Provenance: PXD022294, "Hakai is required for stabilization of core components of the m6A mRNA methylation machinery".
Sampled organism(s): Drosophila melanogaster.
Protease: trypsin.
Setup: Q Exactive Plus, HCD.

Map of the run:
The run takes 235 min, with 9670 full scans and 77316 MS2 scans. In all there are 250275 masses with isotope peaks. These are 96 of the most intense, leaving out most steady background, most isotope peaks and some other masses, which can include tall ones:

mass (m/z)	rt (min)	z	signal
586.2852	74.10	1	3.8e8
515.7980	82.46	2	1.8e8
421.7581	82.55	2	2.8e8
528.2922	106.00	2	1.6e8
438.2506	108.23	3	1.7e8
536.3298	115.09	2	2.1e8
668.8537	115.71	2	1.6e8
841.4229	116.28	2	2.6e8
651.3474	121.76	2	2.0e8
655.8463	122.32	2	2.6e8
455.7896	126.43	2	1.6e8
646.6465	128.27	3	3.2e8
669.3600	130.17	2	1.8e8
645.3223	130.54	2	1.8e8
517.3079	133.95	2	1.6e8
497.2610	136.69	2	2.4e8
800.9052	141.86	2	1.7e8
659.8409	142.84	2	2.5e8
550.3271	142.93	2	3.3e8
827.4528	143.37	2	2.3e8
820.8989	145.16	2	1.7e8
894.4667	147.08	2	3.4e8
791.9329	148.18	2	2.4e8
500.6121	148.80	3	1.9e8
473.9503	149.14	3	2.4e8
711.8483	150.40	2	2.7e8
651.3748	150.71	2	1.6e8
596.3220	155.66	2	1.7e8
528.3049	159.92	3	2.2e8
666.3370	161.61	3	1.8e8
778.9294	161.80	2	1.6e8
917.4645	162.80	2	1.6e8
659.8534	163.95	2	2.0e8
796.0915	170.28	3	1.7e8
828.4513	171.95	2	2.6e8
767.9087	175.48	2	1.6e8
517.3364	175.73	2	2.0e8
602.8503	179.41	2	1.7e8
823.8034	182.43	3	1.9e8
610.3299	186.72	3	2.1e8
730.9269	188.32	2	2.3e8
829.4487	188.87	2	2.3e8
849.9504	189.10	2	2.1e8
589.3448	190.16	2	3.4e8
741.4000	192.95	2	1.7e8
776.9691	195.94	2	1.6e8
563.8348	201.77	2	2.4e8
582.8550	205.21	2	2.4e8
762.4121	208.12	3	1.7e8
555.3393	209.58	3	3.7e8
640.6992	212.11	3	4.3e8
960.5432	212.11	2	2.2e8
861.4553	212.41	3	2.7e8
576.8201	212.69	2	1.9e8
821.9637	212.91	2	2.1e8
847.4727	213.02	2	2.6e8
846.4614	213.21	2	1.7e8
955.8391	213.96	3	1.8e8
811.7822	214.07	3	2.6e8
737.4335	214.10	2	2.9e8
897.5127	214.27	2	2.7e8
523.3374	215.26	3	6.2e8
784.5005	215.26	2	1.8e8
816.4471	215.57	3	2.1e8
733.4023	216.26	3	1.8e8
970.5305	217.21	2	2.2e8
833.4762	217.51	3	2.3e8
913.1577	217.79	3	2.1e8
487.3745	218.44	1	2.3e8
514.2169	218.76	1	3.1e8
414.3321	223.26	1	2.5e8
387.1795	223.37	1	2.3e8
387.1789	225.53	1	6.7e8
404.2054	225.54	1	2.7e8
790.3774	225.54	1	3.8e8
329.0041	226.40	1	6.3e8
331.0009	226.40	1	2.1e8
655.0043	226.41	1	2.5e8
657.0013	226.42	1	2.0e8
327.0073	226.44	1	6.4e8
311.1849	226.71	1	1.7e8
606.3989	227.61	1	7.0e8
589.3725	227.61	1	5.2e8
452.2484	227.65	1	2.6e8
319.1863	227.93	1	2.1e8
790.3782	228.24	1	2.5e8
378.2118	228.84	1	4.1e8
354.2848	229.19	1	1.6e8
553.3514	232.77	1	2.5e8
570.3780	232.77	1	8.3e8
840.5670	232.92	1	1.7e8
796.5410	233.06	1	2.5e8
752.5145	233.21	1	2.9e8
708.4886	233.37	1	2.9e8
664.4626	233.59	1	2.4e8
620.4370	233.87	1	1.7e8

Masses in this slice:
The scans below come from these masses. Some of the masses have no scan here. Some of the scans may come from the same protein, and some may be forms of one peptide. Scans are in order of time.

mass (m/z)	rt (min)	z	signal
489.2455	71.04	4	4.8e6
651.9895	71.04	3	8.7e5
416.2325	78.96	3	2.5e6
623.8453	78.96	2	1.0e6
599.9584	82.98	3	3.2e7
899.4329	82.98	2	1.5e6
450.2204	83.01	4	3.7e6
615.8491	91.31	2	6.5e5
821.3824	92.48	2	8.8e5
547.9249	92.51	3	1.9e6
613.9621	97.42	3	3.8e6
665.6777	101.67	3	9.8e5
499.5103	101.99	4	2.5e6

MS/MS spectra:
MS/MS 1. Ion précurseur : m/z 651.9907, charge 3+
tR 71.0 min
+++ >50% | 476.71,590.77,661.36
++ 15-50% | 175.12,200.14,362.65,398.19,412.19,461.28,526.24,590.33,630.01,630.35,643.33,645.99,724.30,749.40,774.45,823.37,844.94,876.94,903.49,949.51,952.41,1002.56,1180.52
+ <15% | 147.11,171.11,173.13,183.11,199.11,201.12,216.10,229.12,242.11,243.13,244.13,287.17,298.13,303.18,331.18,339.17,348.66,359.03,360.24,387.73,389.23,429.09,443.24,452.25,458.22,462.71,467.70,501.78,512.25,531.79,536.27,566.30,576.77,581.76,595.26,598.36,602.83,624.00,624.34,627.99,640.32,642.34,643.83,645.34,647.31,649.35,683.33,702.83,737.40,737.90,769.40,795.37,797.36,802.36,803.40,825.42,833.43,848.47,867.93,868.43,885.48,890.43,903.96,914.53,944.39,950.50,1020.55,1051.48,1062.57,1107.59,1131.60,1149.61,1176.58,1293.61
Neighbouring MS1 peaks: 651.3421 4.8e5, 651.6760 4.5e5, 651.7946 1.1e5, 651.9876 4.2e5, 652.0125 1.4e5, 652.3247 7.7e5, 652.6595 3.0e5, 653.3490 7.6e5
Possible sequences: {"REHGDEVEVELAETGKR": "secure"}
From: Myosin heavy chain, non-muscle (zip, Q99323)
Fragment annotation: 476.71 is b8++; 590.77 is b10++; 661.36 is y6+; 774.45 is y7+; 903.49 is y8+; 952.41 is b8+; 590.33 is y5+; 526.24 is b9++; 362.65 is b6++; 1002.56 is y9+; 645.99 is precursor-H2O+++; 175.12 is y1+; 1180.52 is b10+; 412.19 is b7++; 461.28 is y4+; 724.30 is b6+; 823.37 is b7+; 647.31 is b11++; 387.73 is y7++; 1131.60 is y10+; 1051.48 is b9+; 360.24 is y3+; 201.12 is int(EV-CO); 595.26 is b5+; 229.12 is int(EV); 298.13 is b5++; 501.78 is y9++; 331.18 is y6++; 443.24 is y8-H2O++; 452.25 is y8++; 581.76 is b10-H2O++; 566.30 is y10++; 243.13 is int(EL); 467.70 is b8-H2O++; 890.43 is b16++; 795.37 is a7+; 885.48 is y8-H2O+; 1293.61 is b11+
Likely co-fragmented peptide: AKSQGM(ox)ALSLGDKISSSQK (3+), giving 147.11 is y1+; 200.14 is b2+; 287.17 is b3+; 536.27 is y5+; 649.35 is y6+; 803.40 is b8+; 1062.57 is y10+; 1149.61 is y11+

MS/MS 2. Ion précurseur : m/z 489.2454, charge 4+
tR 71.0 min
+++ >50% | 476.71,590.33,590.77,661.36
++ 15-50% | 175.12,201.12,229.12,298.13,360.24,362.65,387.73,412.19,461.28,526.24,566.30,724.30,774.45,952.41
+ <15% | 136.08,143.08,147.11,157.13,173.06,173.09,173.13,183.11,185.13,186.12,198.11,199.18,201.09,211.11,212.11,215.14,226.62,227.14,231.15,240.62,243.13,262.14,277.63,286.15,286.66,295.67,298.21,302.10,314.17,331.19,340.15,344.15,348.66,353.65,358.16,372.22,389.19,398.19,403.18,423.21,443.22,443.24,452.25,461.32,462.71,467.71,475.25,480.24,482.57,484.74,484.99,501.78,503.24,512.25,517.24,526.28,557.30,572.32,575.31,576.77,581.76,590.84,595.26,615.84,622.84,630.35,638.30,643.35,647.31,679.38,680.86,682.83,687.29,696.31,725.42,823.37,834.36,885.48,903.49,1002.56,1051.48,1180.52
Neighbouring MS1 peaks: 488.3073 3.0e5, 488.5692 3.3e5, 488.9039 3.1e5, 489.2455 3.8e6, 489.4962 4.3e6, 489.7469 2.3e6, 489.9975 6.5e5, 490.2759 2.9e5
The same neutral mass as scan 1, in a different charge state and at about the same time. Shared peaks include scan 1's y6++, y7+, y7++, y8+, y8++, y9+, y9++ and y10++.
Possible sequences: {"REHGDEVEVELAETGKR": "secure"}
From: Myosin heavy chain, non-muscle (zip, Q99323)
Fragment annotation: 476.71 is b8++; 590.77 is b10++; 661.36 is y6+; 590.33 is y5+; 362.65 is b6++; 526.24 is b9++; 461.28 is y4+; 298.13 is b5++; 774.45 is y7+; 952.41 is b8+; 412.19 is b7++; 724.30 is b6+; 229.12 is int(EV); 360.24 is y3+; 201.12 is int(EV-CO); 566.30 is y10++; 387.73 is y7++; 175.12 is y1+; 484.99 is precursor-NH3++++; 595.26 is b5+; 212.11 is b3++; 823.37 is b7+; 501.78 is y9++; 331.19 is y6++; 903.49 is y8+; 452.25 is y8++; 1180.52 is b10+; 557.30 is y10-H2O++; 185.13 is int(LA); 423.21 is b3+; 286.66 is y5-H2O++; 484.74 is precursor-H2O++++; 443.24 is y8-H2O++; 231.15 is y4++; 572.32 is y5-H2O+; 358.16 is int(EVE); 647.31 is b11++; 581.76 is b10-H2O++; 1051.48 is b9+; 211.11 is int(EV-H2O); 643.35 is y6-H2O+; 517.24 is b9-H2O++; 615.84 is y11++; 286.15 is b2+; 240.62 is b4++; 467.71 is b8-H2O++; 1002.56 is y9+; 340.15 is int(EVE-H2O); 201.09 is int(AE); 157.13 is int(LA-CO); 885.48 is y8-H2O+; 215.14 is int(EL-CO); 243.13 is int(EL); 696.31 is a6+; 173.09 is int(AE-CO); 638.30 is b11-H2O++; 353.65 is b6-H2O++; 302.10 is int(GDE); 295.67 is y5++; 173.06 is int(GD); 682.83 is b12++; 403.18 is b7-H2O++; 344.15 is int(DEV); 186.12 is int(GK); 314.17 is int(ELA)
Likely co-fragmented peptide: STDKVVFDEHMR (3+), giving 443.22 is y3+; 630.35 is b6+; 687.29 is y5+; 834.36 is y6+

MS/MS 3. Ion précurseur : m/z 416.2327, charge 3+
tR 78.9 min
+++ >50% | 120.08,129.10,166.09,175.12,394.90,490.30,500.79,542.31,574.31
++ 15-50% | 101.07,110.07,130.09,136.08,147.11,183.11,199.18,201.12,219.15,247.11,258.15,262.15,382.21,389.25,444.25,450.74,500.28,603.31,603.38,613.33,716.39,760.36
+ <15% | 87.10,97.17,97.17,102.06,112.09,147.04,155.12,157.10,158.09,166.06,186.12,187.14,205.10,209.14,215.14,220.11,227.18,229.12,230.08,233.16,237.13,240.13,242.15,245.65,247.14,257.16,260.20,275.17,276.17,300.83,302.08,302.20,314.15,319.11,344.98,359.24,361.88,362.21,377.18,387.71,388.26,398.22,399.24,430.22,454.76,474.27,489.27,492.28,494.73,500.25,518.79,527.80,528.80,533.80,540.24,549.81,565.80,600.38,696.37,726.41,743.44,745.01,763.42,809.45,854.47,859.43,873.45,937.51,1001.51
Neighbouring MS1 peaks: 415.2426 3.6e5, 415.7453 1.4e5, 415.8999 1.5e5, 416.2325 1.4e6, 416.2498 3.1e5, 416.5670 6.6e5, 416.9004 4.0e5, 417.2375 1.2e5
Possible sequences: {"VM(ox)ILRDDIQK": "secure"}
From: Myosin heavy chain, non-muscle (zip, Q99323)
Fragment annotation: 574.31 is y9++; 500.79 is y8++; 129.10 is y1-H2O+; 394.90 is precursor-CH4SO+++; 542.31 is y9-CH4SO++; 147.11 is y1+; 130.09 is y1-NH3+; 101.07 is immonium Q; 183.11 is b2-CH4SO+; 444.25 is y7++; 258.15 is y2-NH3+; 247.11 is b2+; 388.26 is y3+; 859.43 is b7+; 430.22 is b7++; 565.80 is y9-NH3++; 257.16 is y2-H2O+; 275.17 is y2+; 492.28 is y8-NH3++; 112.09 is immonium R-NH3; 387.71 is y6++; 500.25 is int(LRDD)

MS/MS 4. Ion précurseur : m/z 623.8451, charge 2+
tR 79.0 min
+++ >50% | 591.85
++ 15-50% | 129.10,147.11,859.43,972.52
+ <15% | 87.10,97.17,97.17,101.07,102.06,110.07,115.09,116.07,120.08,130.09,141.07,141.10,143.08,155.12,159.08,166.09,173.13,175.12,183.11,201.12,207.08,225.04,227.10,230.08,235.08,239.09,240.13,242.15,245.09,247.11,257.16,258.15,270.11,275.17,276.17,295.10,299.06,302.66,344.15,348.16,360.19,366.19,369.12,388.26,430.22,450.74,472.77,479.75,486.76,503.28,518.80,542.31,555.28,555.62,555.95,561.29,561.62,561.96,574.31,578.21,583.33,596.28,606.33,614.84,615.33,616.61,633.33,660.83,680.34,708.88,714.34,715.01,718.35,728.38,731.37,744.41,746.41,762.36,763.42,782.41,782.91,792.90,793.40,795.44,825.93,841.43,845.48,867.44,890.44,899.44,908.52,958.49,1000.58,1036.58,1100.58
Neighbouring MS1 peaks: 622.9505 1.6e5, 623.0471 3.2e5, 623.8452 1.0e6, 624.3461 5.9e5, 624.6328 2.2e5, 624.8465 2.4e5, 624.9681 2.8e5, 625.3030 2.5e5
The same neutral mass as scan 3, in a different charge state and at about the same time. Recurring here: scan 3's b2+, b7+, b7++, y1+, y2+, y3+ and y9++.
Possible sequences: {"VM(ox)ILRDDIQK": "secure"}
From: Myosin heavy chain, non-muscle (zip, Q99323)
Fragment annotation: 591.85 is precursor-CH4SO++; 129.10 is y1-H2O+; 147.11 is y1+; 859.43 is b7+; 972.52 is b8+; 130.09 is y1-NH3+; 1100.58 is b9+; 101.07 is immonium Q; 388.26 is y3+; 258.15 is y2-NH3+; 275.17 is y2+; 247.11 is b2+; 574.31 is y9++; 614.84 is precursor-H2O++; 1000.58 is y8+; 1036.58 is b9-CH4SO+; 795.44 is b7-CH4SO+; 908.52 is b8-CH4SO+; 257.16 is y2-H2O+; 542.31 is y9-CH4SO++; 503.28 is y4+; 615.33 is precursor-NH3++; 744.41 is b6+; 841.43 is b7-H2O+; 486.76 is b8++; 183.11 is b2-CH4SO+; 360.19 is b3+; 344.15 is int(DDI); 430.22 is b7++

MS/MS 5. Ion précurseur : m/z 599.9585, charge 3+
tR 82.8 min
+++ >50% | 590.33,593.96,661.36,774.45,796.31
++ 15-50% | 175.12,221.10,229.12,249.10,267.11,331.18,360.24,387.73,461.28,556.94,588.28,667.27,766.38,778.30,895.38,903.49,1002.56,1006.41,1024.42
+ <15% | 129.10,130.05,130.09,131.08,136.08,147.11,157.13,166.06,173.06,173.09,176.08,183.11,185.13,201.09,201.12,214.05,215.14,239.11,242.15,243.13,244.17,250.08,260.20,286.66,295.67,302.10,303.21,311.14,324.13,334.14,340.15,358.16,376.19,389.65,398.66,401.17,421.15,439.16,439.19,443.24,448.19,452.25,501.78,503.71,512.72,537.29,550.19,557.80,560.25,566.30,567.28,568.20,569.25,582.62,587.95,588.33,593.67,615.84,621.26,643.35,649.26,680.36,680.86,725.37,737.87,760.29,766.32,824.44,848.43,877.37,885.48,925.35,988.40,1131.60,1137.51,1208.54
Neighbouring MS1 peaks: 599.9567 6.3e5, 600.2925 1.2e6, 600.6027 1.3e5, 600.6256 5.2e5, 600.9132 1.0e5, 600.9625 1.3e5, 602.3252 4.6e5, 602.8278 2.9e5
Compared with scan 1, this peptide measures about 156.10 Da lighter. The peaks in common include scan 1's y7+, y7++, y8+, y8++, y9+, y9++, y10+ and y10++. Shifted by that mass, divided by the ion's charge: that scan's b5+ to 439.16 (b4+ here), b6+ to 568.20 (b5+ here), b7+ to 667.27 (b6+ here), b7++ to 334.14 (b6++ here), b8+ to 796.31 (b7+ here).
Possible sequences: {"EHGDEVEVELAETGKR": "secure"}
From: Myosin heavy chain, non-muscle (zip, Q99323)
Fragment annotation: 661.36 is y6+; 593.96 is precursor-H2O+++; 796.31 is b7+; 774.45 is y7+; 590.33 is y5+; 903.49 is y8+; 766.38 is y14++; 1024.42 is b9+; 461.28 is y4+; 778.30 is b7-H2O+; 267.11 is b2+; 249.10 is b2-H2O+; 895.38 is b8+; 667.27 is b6+; 175.12 is y1+; 1006.41 is b9-H2O+; 229.12 is int(EV); 360.24 is y3+; 331.18 is y6++; 387.73 is y7++; 1002.56 is y9+; 556.94 is y15+++; 649.26 is b6-H2O+; 550.19 is b5-H2O+; 877.37 is b8-H2O+; 512.72 is b9++; 452.25 is y8++; 568.20 is b5+; 443.24 is y8-H2O++; 501.78 is y9++; 201.12 is int(EV-CO); 1131.60 is y10+; 286.66 is y5-H2O++; 448.19 is b8++; 885.48 is y8-H2O+; 398.66 is b7++; 302.10 is int(GDE); 215.14 is int(EL-CO); 295.67 is y5++; 566.30 is y10++; 421.15 is b4-H2O+; 1137.51 is b10+; 503.71 is b9-H2O++; 201.09 is int(AE); 439.19 is b8-H2O++; 239.11 is a2+; 185.13 is int(LA); 643.35 is y6-H2O+; 334.14 is b6++; 389.65 is b7-H2O++; 173.06 is int(GD); 157.13 is int(LA-CO); 303.21 is y2+; 615.84 is y11++; 1208.54 is b11+; 401.17 is int(GDEV); 243.13 is int(EL); 340.15 is int(EVE-H2O); 324.13 is b3+; 737.87 is y13++; 358.16 is int(EVE); 680.86 is y12++ 13C; 560.25 is b10-H2O++; 173.09 is int(AE-CO); 680.36 is y12++; 439.16 is b4+; 569.25 is b10++

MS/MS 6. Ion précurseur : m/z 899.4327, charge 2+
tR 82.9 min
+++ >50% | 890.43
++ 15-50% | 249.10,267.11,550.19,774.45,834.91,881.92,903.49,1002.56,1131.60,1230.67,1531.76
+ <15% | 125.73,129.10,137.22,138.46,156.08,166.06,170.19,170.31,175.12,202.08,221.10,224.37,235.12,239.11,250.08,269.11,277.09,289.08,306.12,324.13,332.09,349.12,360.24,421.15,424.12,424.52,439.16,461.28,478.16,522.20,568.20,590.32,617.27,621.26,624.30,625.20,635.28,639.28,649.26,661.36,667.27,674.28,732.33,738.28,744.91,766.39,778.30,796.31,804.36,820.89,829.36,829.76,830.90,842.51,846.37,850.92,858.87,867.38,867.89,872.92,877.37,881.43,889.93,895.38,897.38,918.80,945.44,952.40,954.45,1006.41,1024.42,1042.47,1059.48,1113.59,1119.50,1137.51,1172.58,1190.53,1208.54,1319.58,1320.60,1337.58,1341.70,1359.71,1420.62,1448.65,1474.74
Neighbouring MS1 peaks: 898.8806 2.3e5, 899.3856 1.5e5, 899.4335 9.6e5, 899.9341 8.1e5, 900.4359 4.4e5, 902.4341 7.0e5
Same neutral mass as scan 5, at another charge and at about the same time. Recurring here: scan 5's y4+, y5+, y6+, y7+, y8+, y9+, y10+ and y14++.
Possible sequences: {"EHGDEVEVELAETGKR": "secure"}
From: Myosin heavy chain, non-muscle (zip, Q99323)
Fragment annotation: 890.43 is precursor-H2O++; 267.11 is b2+; 1531.76 is y14+; 1131.60 is y10+; 903.49 is y8+; 834.91 is y15++; 249.10 is b2-H2O+; 1230.67 is y11+; 550.19 is b5-H2O+; 1002.56 is y9+; 774.45 is y7+; 667.27 is b6+; 175.12 is y1+; 661.36 is y6+; 568.20 is b5+; 1359.71 is y12+; 421.15 is b4-H2O+; 461.28 is y4+; 778.30 is b7-H2O+; 796.31 is b7+; 766.39 is y14++; 649.26 is b6-H2O+; 324.13 is b3+; 877.37 is b8-H2O+; 1474.74 is y13+; 590.32 is y5+; 895.38 is b8+; 439.16 is b4+; 360.24 is y3+; 1006.41 is b9-H2O+; 1024.42 is b9+; 239.11 is a2+; 1137.51 is b10+; 1337.58 is b12+; 1119.50 is b10-H2O+; 1113.59 is y10-H2O+; 639.28 is a6+; 1341.70 is y12-H2O+; 1190.53 is b11-H2O+; 1208.54 is b11+; 306.12 is b3-H2O+; 1420.62 is b13-H2O+; 867.38 is a8+; 1319.58 is b12-H2O+

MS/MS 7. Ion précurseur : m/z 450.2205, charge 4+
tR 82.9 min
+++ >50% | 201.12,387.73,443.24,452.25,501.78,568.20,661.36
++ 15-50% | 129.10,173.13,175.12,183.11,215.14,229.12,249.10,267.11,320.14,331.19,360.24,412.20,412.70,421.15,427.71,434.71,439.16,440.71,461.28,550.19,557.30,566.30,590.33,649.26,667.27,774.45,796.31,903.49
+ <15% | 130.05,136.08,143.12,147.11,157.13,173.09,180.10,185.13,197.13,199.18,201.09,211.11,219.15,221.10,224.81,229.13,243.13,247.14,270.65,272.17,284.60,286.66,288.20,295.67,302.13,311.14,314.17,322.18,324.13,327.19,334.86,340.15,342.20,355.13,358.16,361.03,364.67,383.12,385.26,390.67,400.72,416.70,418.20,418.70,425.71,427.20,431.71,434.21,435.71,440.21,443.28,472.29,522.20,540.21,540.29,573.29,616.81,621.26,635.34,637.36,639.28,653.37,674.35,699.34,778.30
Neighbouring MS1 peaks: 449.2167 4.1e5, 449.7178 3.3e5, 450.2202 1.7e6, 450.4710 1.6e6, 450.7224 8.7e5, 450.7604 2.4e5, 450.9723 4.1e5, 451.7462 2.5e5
The same neutral mass as scan 5, at another charge and at about the same time. Shared peaks include that scan's y6+, y6++, y7+, y7++, y8+, y8++, y9++ and y10++.
Possible sequences: {"EHGDEVEVELAETGKR": "secure"}
From: Myosin heavy chain, non-muscle (zip, Q99323)
Fragment annotation: 568.20 is b5+; 661.36 is y6+; 443.24 is y8-H2O++; 501.78 is y9++; 452.25 is y8++; 201.12 is int(EV-CO); 387.73 is y7++; 667.27 is b6+; 590.33 is y5+; 229.12 is int(EV); 774.45 is y7+; 550.19 is b5-H2O+; 461.28 is y4+; 796.31 is b7+; 557.30 is y10-H2O++; 421.15 is b4-H2O+; 331.19 is y6++; 566.30 is y10++; 175.12 is y1+; 267.11 is b2+; 903.49 is y8+; 215.14 is int(EL-CO); 249.10 is b2-H2O+; 649.26 is b6-H2O+; 360.24 is y3+; 439.16 is b4+; 340.15 is int(EVE-H2O); 295.67 is y5++; 157.13 is int(LA-CO); 358.16 is int(EVE); 243.13 is int(EL); 639.28 is a6+; 211.11 is int(EV-H2O); 540.21 is a5+; 185.13 is int(LA); 334.86 is y9+++; 286.66 is y5-H2O++; 778.30 is b7-H2O+; 324.13 is b3+; 342.20 is int(VEL); 443.28 is y4-H2O+; 173.09 is int(AE-CO); 201.09 is int(AE); 314.17 is int(ELA); 322.18 is y6-H2O++; 284.60 is b5++

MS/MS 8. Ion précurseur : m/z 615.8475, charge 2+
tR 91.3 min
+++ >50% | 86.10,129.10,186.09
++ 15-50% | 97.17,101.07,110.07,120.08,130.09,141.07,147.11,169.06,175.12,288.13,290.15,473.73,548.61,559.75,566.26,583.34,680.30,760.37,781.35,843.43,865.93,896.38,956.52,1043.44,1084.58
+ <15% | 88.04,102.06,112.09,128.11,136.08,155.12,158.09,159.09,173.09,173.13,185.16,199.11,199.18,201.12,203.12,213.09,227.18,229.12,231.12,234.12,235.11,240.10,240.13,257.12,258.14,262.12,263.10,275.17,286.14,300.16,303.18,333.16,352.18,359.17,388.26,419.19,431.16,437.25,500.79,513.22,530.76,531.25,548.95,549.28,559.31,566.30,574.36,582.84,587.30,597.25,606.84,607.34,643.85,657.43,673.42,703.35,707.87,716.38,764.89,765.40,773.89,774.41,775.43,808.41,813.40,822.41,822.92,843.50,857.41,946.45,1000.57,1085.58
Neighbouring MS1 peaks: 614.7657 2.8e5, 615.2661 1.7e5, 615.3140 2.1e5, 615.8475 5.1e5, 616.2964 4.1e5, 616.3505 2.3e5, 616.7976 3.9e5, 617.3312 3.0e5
Compared with scan 4, this peptide measures about 16.00 Da lighter. Shared peaks include that scan's y1+, y2+, y3+ and y8+. Moved by the same mass: scan 4's b2+ to 231.12, b8+ to 956.52, b9+ to 1084.58.
Possible sequences: {"VMILRDDIQK": "secure"}
From: Myosin heavy chain, non-muscle (zip, Q99323)
Fragment annotation: 86.10 is immonium L/I; 129.10 is y1-H2O+; 147.11 is y1+; 956.52 is b8+; 130.09 is y1-NH3+; 1084.58 is b9+; 101.07 is immonium Q; 203.12 is a2+; 231.12 is b2+; 607.34 is precursor-NH3++; 1000.57 is y8+; 88.04 is immonium D; 258.14 is y2-NH3+; 275.17 is y2+; 388.26 is y3+; 606.84 is precursor-H2O++; 500.79 is y8++; 774.41 is y6+; 112.09 is immonium R-NH3
Likely co-fragmented peptide: ANFDTNFEDR (2+), giving 175.12 is y1+; 186.09 is b2+; 290.15 is y2+; 333.16 is b3+; 419.19 is y3+; 566.26 is y4+; 680.30 is y5+; 781.35 is y6+; 896.38 is y7+; 1043.44 is y8+

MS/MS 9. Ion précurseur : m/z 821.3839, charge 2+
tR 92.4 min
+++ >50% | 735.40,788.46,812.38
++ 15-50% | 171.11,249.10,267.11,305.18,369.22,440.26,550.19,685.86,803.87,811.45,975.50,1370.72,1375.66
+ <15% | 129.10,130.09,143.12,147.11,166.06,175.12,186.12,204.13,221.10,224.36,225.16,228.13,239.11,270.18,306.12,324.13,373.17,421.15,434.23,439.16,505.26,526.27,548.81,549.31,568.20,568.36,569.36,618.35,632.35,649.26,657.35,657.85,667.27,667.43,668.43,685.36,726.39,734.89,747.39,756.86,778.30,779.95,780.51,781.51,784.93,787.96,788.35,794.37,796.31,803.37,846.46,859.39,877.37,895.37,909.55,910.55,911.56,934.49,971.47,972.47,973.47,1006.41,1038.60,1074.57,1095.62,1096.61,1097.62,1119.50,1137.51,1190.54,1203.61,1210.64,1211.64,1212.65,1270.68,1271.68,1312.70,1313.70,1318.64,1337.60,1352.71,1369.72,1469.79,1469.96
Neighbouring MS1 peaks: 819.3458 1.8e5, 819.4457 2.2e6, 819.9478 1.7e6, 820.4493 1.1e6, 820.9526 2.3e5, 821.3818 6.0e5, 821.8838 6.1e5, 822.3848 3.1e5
Relative to scan 6, the neutral mass is about 156.10 Da lighter. The peaks in common include that scan's b3+, b4+, b5+, b6+, b7+, b8+, b10+ and b12+. Shifted by that mass: scan 6's y3+ to 204.13 (y2+ here), y4+ to 305.18 (y3+ here), y5+ to 434.23 (y4+ here), y6+ to 505.26 (y5+ here), y7+ to 618.35 (y6+ here).
Possible sequences: {"EHGDEVEVELAETGK": "secure"}
From: Myosin heavy chain, non-muscle (zip, Q99323)
Fragment annotation: 812.38 is precursor-H2O++; 1375.66 is y13+; 267.11 is b2+; 249.10 is b2-H2O+; 975.50 is y9+; 550.19 is b5-H2O+; 305.18 is y3+; 756.86 is y14++; 129.10 is y1-H2O+; 204.13 is y2+; 1074.57 is y10+; 778.30 is b7-H2O+; 421.15 is b4-H2O+; 747.39 is y7+; 618.35 is y6+; 649.26 is b6-H2O+; 434.23 is y4+; 505.26 is y5+; 846.46 is y8+; 1006.41 is b9-H2O+; 667.27 is b6+; 895.37 is b8+; 1203.61 is y11+; 1337.60 is b12+; 147.11 is y1+; 1137.51 is b10+; 568.20 is b5+; 324.13 is b3+; 1190.54 is b11-H2O+; 239.11 is a2+; 306.12 is b3-H2O+; 1119.50 is b10-H2O+; 1318.64 is y12+; 796.31 is b7+; 130.09 is y1-NH3+; 877.37 is b8-H2O+; 186.12 is y2-H2O+; 439.16 is b4+

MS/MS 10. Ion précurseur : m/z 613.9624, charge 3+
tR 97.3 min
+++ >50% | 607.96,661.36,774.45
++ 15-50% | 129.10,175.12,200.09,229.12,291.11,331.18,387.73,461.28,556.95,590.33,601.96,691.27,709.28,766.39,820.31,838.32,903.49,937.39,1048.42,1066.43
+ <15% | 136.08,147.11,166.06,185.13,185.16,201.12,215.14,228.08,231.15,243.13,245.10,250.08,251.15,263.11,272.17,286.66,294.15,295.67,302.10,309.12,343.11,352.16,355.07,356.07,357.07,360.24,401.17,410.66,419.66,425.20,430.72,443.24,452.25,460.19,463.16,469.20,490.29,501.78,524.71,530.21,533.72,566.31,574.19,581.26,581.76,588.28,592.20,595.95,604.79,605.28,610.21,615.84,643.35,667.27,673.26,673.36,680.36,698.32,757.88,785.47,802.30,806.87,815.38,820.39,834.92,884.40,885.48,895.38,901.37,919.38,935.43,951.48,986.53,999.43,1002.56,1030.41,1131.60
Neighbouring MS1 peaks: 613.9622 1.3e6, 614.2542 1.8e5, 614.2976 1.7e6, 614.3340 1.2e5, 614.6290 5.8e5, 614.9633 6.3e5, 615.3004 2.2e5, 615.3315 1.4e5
Against scan 5, the neutral mass is about 42.01 Da heavier. The peaks in common include scan 5's y9+, y9++, y10+, y10++, y11++, y12++, y14++ and y15+++. Shifted by that mass, divided by the ion's charge: that scan's b2+ to 309.12, b5+ to 610.21, b6+ to 709.28, b7+ to 838.32, b7++ to 419.66.
Possible sequences: {"(ac)-EHGDEVEVELAETGKR": "favoured"}
From: Myosin heavy chain, non-muscle (zip, Q99323), if the peptide is right
Fragment annotation: 661.36 is y6+; 607.96 is precursor-H2O+++; 774.45 is y7+; 590.33 is y5+; 838.32 is b7+; 903.49 is y8+; 556.95 is y15+++; 461.28 is y4+; 820.31 is b7-H2O+; 766.39 is y14++; 1066.43 is b9+; 387.73 is y7++; 1048.42 is b9-H2O+; 175.12 is y1+; 291.11 is b2-H2O+; 229.12 is int(EV); 709.28 is b6+; 937.39 is b8+; 691.27 is b6-H2O+; 331.18 is y6++; 360.24 is y3+; 592.20 is b5-H2O+; 1002.56 is y9+; 501.78 is y9++; 443.24 is y8-H2O++; 610.21 is b5+; 919.38 is b8-H2O+; 215.14 is int(EL-CO); 452.25 is y8++; 469.20 is b8++; 185.13 is int(LA); 1131.60 is y10+; 885.48 is y8-H2O+; 533.72 is b9++; 309.12 is b2+; 286.66 is y5-H2O++; 460.19 is b8-H2O++; 243.13 is int(EL); 302.10 is int(GDE); 419.66 is b7++; 201.12 is int(EV-CO); 463.16 is b4-H2O+; 295.67 is y5++; 231.15 is y4++; 410.66 is b7-H2O++; 524.71 is b9-H2O++; 643.35 is y6-H2O+; 834.92 is y15++; 566.31 is y10++; 401.17 is int(GDEV); 615.84 is y11++; 680.36 is y12++; 581.26 is b10-H2O++

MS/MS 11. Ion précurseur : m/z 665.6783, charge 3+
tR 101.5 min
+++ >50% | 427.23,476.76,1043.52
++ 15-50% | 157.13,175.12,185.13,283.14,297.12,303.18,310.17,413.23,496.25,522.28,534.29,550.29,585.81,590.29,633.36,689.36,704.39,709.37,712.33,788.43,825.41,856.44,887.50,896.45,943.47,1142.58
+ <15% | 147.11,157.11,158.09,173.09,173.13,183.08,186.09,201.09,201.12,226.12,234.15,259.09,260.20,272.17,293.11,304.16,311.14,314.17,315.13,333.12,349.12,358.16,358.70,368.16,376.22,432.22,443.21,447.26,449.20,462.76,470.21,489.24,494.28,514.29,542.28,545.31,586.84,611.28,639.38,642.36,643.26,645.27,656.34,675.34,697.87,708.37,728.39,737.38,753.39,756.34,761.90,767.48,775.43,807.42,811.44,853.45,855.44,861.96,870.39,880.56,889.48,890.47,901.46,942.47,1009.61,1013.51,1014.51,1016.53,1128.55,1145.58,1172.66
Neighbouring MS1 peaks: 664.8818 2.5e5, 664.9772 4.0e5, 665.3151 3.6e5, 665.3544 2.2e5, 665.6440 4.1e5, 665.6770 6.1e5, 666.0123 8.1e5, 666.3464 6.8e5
Possible sequences: {"RHEVPPHVFAITDSAYR": "secure"}
From: Myosin heavy chain, non-muscle (zip, Q99323)
Fragment annotation: 427.23 is b7++; 1043.52 is y9+; 476.76 is b8++; 310.17 is b5++; 585.81 is b10++; 522.28 is b4+; 896.45 is y8+; 712.33 is y6+; 1142.58 is y10+; 825.41 is y7+; 550.29 is b9++; 175.12 is y1+; 496.25 is y4+; 853.45 is b7+; 737.38 is y13++; 358.70 is b6++; 611.28 is y5+; 158.09 is y1-NH3+; 494.28 is a4+; 642.36 is b11++; 157.11 is y1-H2O+

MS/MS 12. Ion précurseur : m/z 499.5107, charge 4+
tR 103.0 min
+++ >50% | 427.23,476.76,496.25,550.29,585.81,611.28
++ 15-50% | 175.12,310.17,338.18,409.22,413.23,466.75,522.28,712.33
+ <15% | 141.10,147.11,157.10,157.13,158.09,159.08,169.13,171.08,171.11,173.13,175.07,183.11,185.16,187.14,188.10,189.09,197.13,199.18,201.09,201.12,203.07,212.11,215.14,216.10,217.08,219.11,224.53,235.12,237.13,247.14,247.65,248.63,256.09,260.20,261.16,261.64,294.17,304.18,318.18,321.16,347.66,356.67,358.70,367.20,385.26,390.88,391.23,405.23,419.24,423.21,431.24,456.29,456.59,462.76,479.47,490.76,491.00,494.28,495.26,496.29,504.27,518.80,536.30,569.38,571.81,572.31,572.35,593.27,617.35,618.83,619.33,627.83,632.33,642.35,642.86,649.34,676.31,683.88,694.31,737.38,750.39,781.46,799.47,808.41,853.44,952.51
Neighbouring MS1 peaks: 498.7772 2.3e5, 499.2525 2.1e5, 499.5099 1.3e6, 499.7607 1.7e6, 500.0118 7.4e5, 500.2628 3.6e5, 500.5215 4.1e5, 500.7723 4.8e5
Same neutral mass as scan 11, in a different charge state. The peaks in common include scan 11's b9++, b10++, b11++, y1+, y4+, y5+, y6+ and y13++.
Possible sequences: {"RHEVPPHVFAITDSAYR": "secure"}
From: Myosin heavy chain, non-muscle (zip, Q99323)
Fragment annotation: 585.81 is b10++; 427.23 is b7++; 496.25 is y4+; 550.29 is b9++; 476.76 is b8++; 611.28 is y5+; 712.33 is y6+; 522.28 is b4+; 338.18 is y2+; 409.22 is y3+; 175.12 is y1+; 310.17 is b5++; 642.86 is b11++ 13C; 217.08 is int(TD); 423.21 is b3+; 390.88 is b10+++; 642.35 is b11++; 694.31 is y6-H2O+; 358.70 is b6++; 853.44 is b7+; 683.88 is b12-H2O++; 593.27 is y5-H2O+; 321.16 is y2-NH3+; 318.18 is b8+++; 215.14 is int(IT); 367.20 is b9+++; 261.64 is b4++; 197.13 is int(VP); 187.14 is int(IT-CO); 649.34 is int(PPHVFA); 750.39 is b13++; 212.11 is b3++; 247.14 is int(VF); 189.09 is int(TD-CO); 248.63 is y4++; 235.12 is int(PH); 158.09 is y1-NH3+; 356.67 is y6++; 495.26 is precursor-NH3++++; 737.38 is y13++; 952.51 is b8+; 619.33 is b5+; 294.17 is b2+; 159.08 is int(SA); 347.66 is y6-H2O++; 203.07 is int(DS); 494.28 is a4+; 175.07 is int(DS-CO); 237.13 is int(HV); 504.27 is b4-H2O+; 219.11 is int(FA); 169.13 is int(VP-CO); 431.24 is int(VPPH)

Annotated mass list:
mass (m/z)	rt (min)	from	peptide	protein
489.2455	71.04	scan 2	REHGDEVEVELAETGKR	zip
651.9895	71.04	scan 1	REHGDEVEVELAETGKR	zip
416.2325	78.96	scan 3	VM(ox)ILRDDIQK	zip
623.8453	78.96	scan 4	VM(ox)ILRDDIQK	zip
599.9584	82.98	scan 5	EHGDEVEVELAETGKR	zip
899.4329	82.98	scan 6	EHGDEVEVELAETGKR	zip
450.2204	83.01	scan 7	EHGDEVEVELAETGKR	zip
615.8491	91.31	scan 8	VMILRDDIQK	zip
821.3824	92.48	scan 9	EHGDEVEVELAETGK	zip
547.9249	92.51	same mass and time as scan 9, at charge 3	EHGDEVEVELAETGK	zip
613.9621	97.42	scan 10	(ac)-EHGDEVEVELAETGKR (uncertain)	zip, if the peptide is right
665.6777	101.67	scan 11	RHEVPPHVFAITDSAYR	zip
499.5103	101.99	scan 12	RHEVPPHVFAITDSAYR	zip

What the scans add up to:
- Scans 1, 2, 3, 4, 5, 6, 7, 8, 9, 11 and 12: 5 peptides of Myosin heavy chain, non-muscle (zip, Q99323). These scans cover residues 99-125 and 194-210 of its 2057 residues. Scan 10 may belong here too.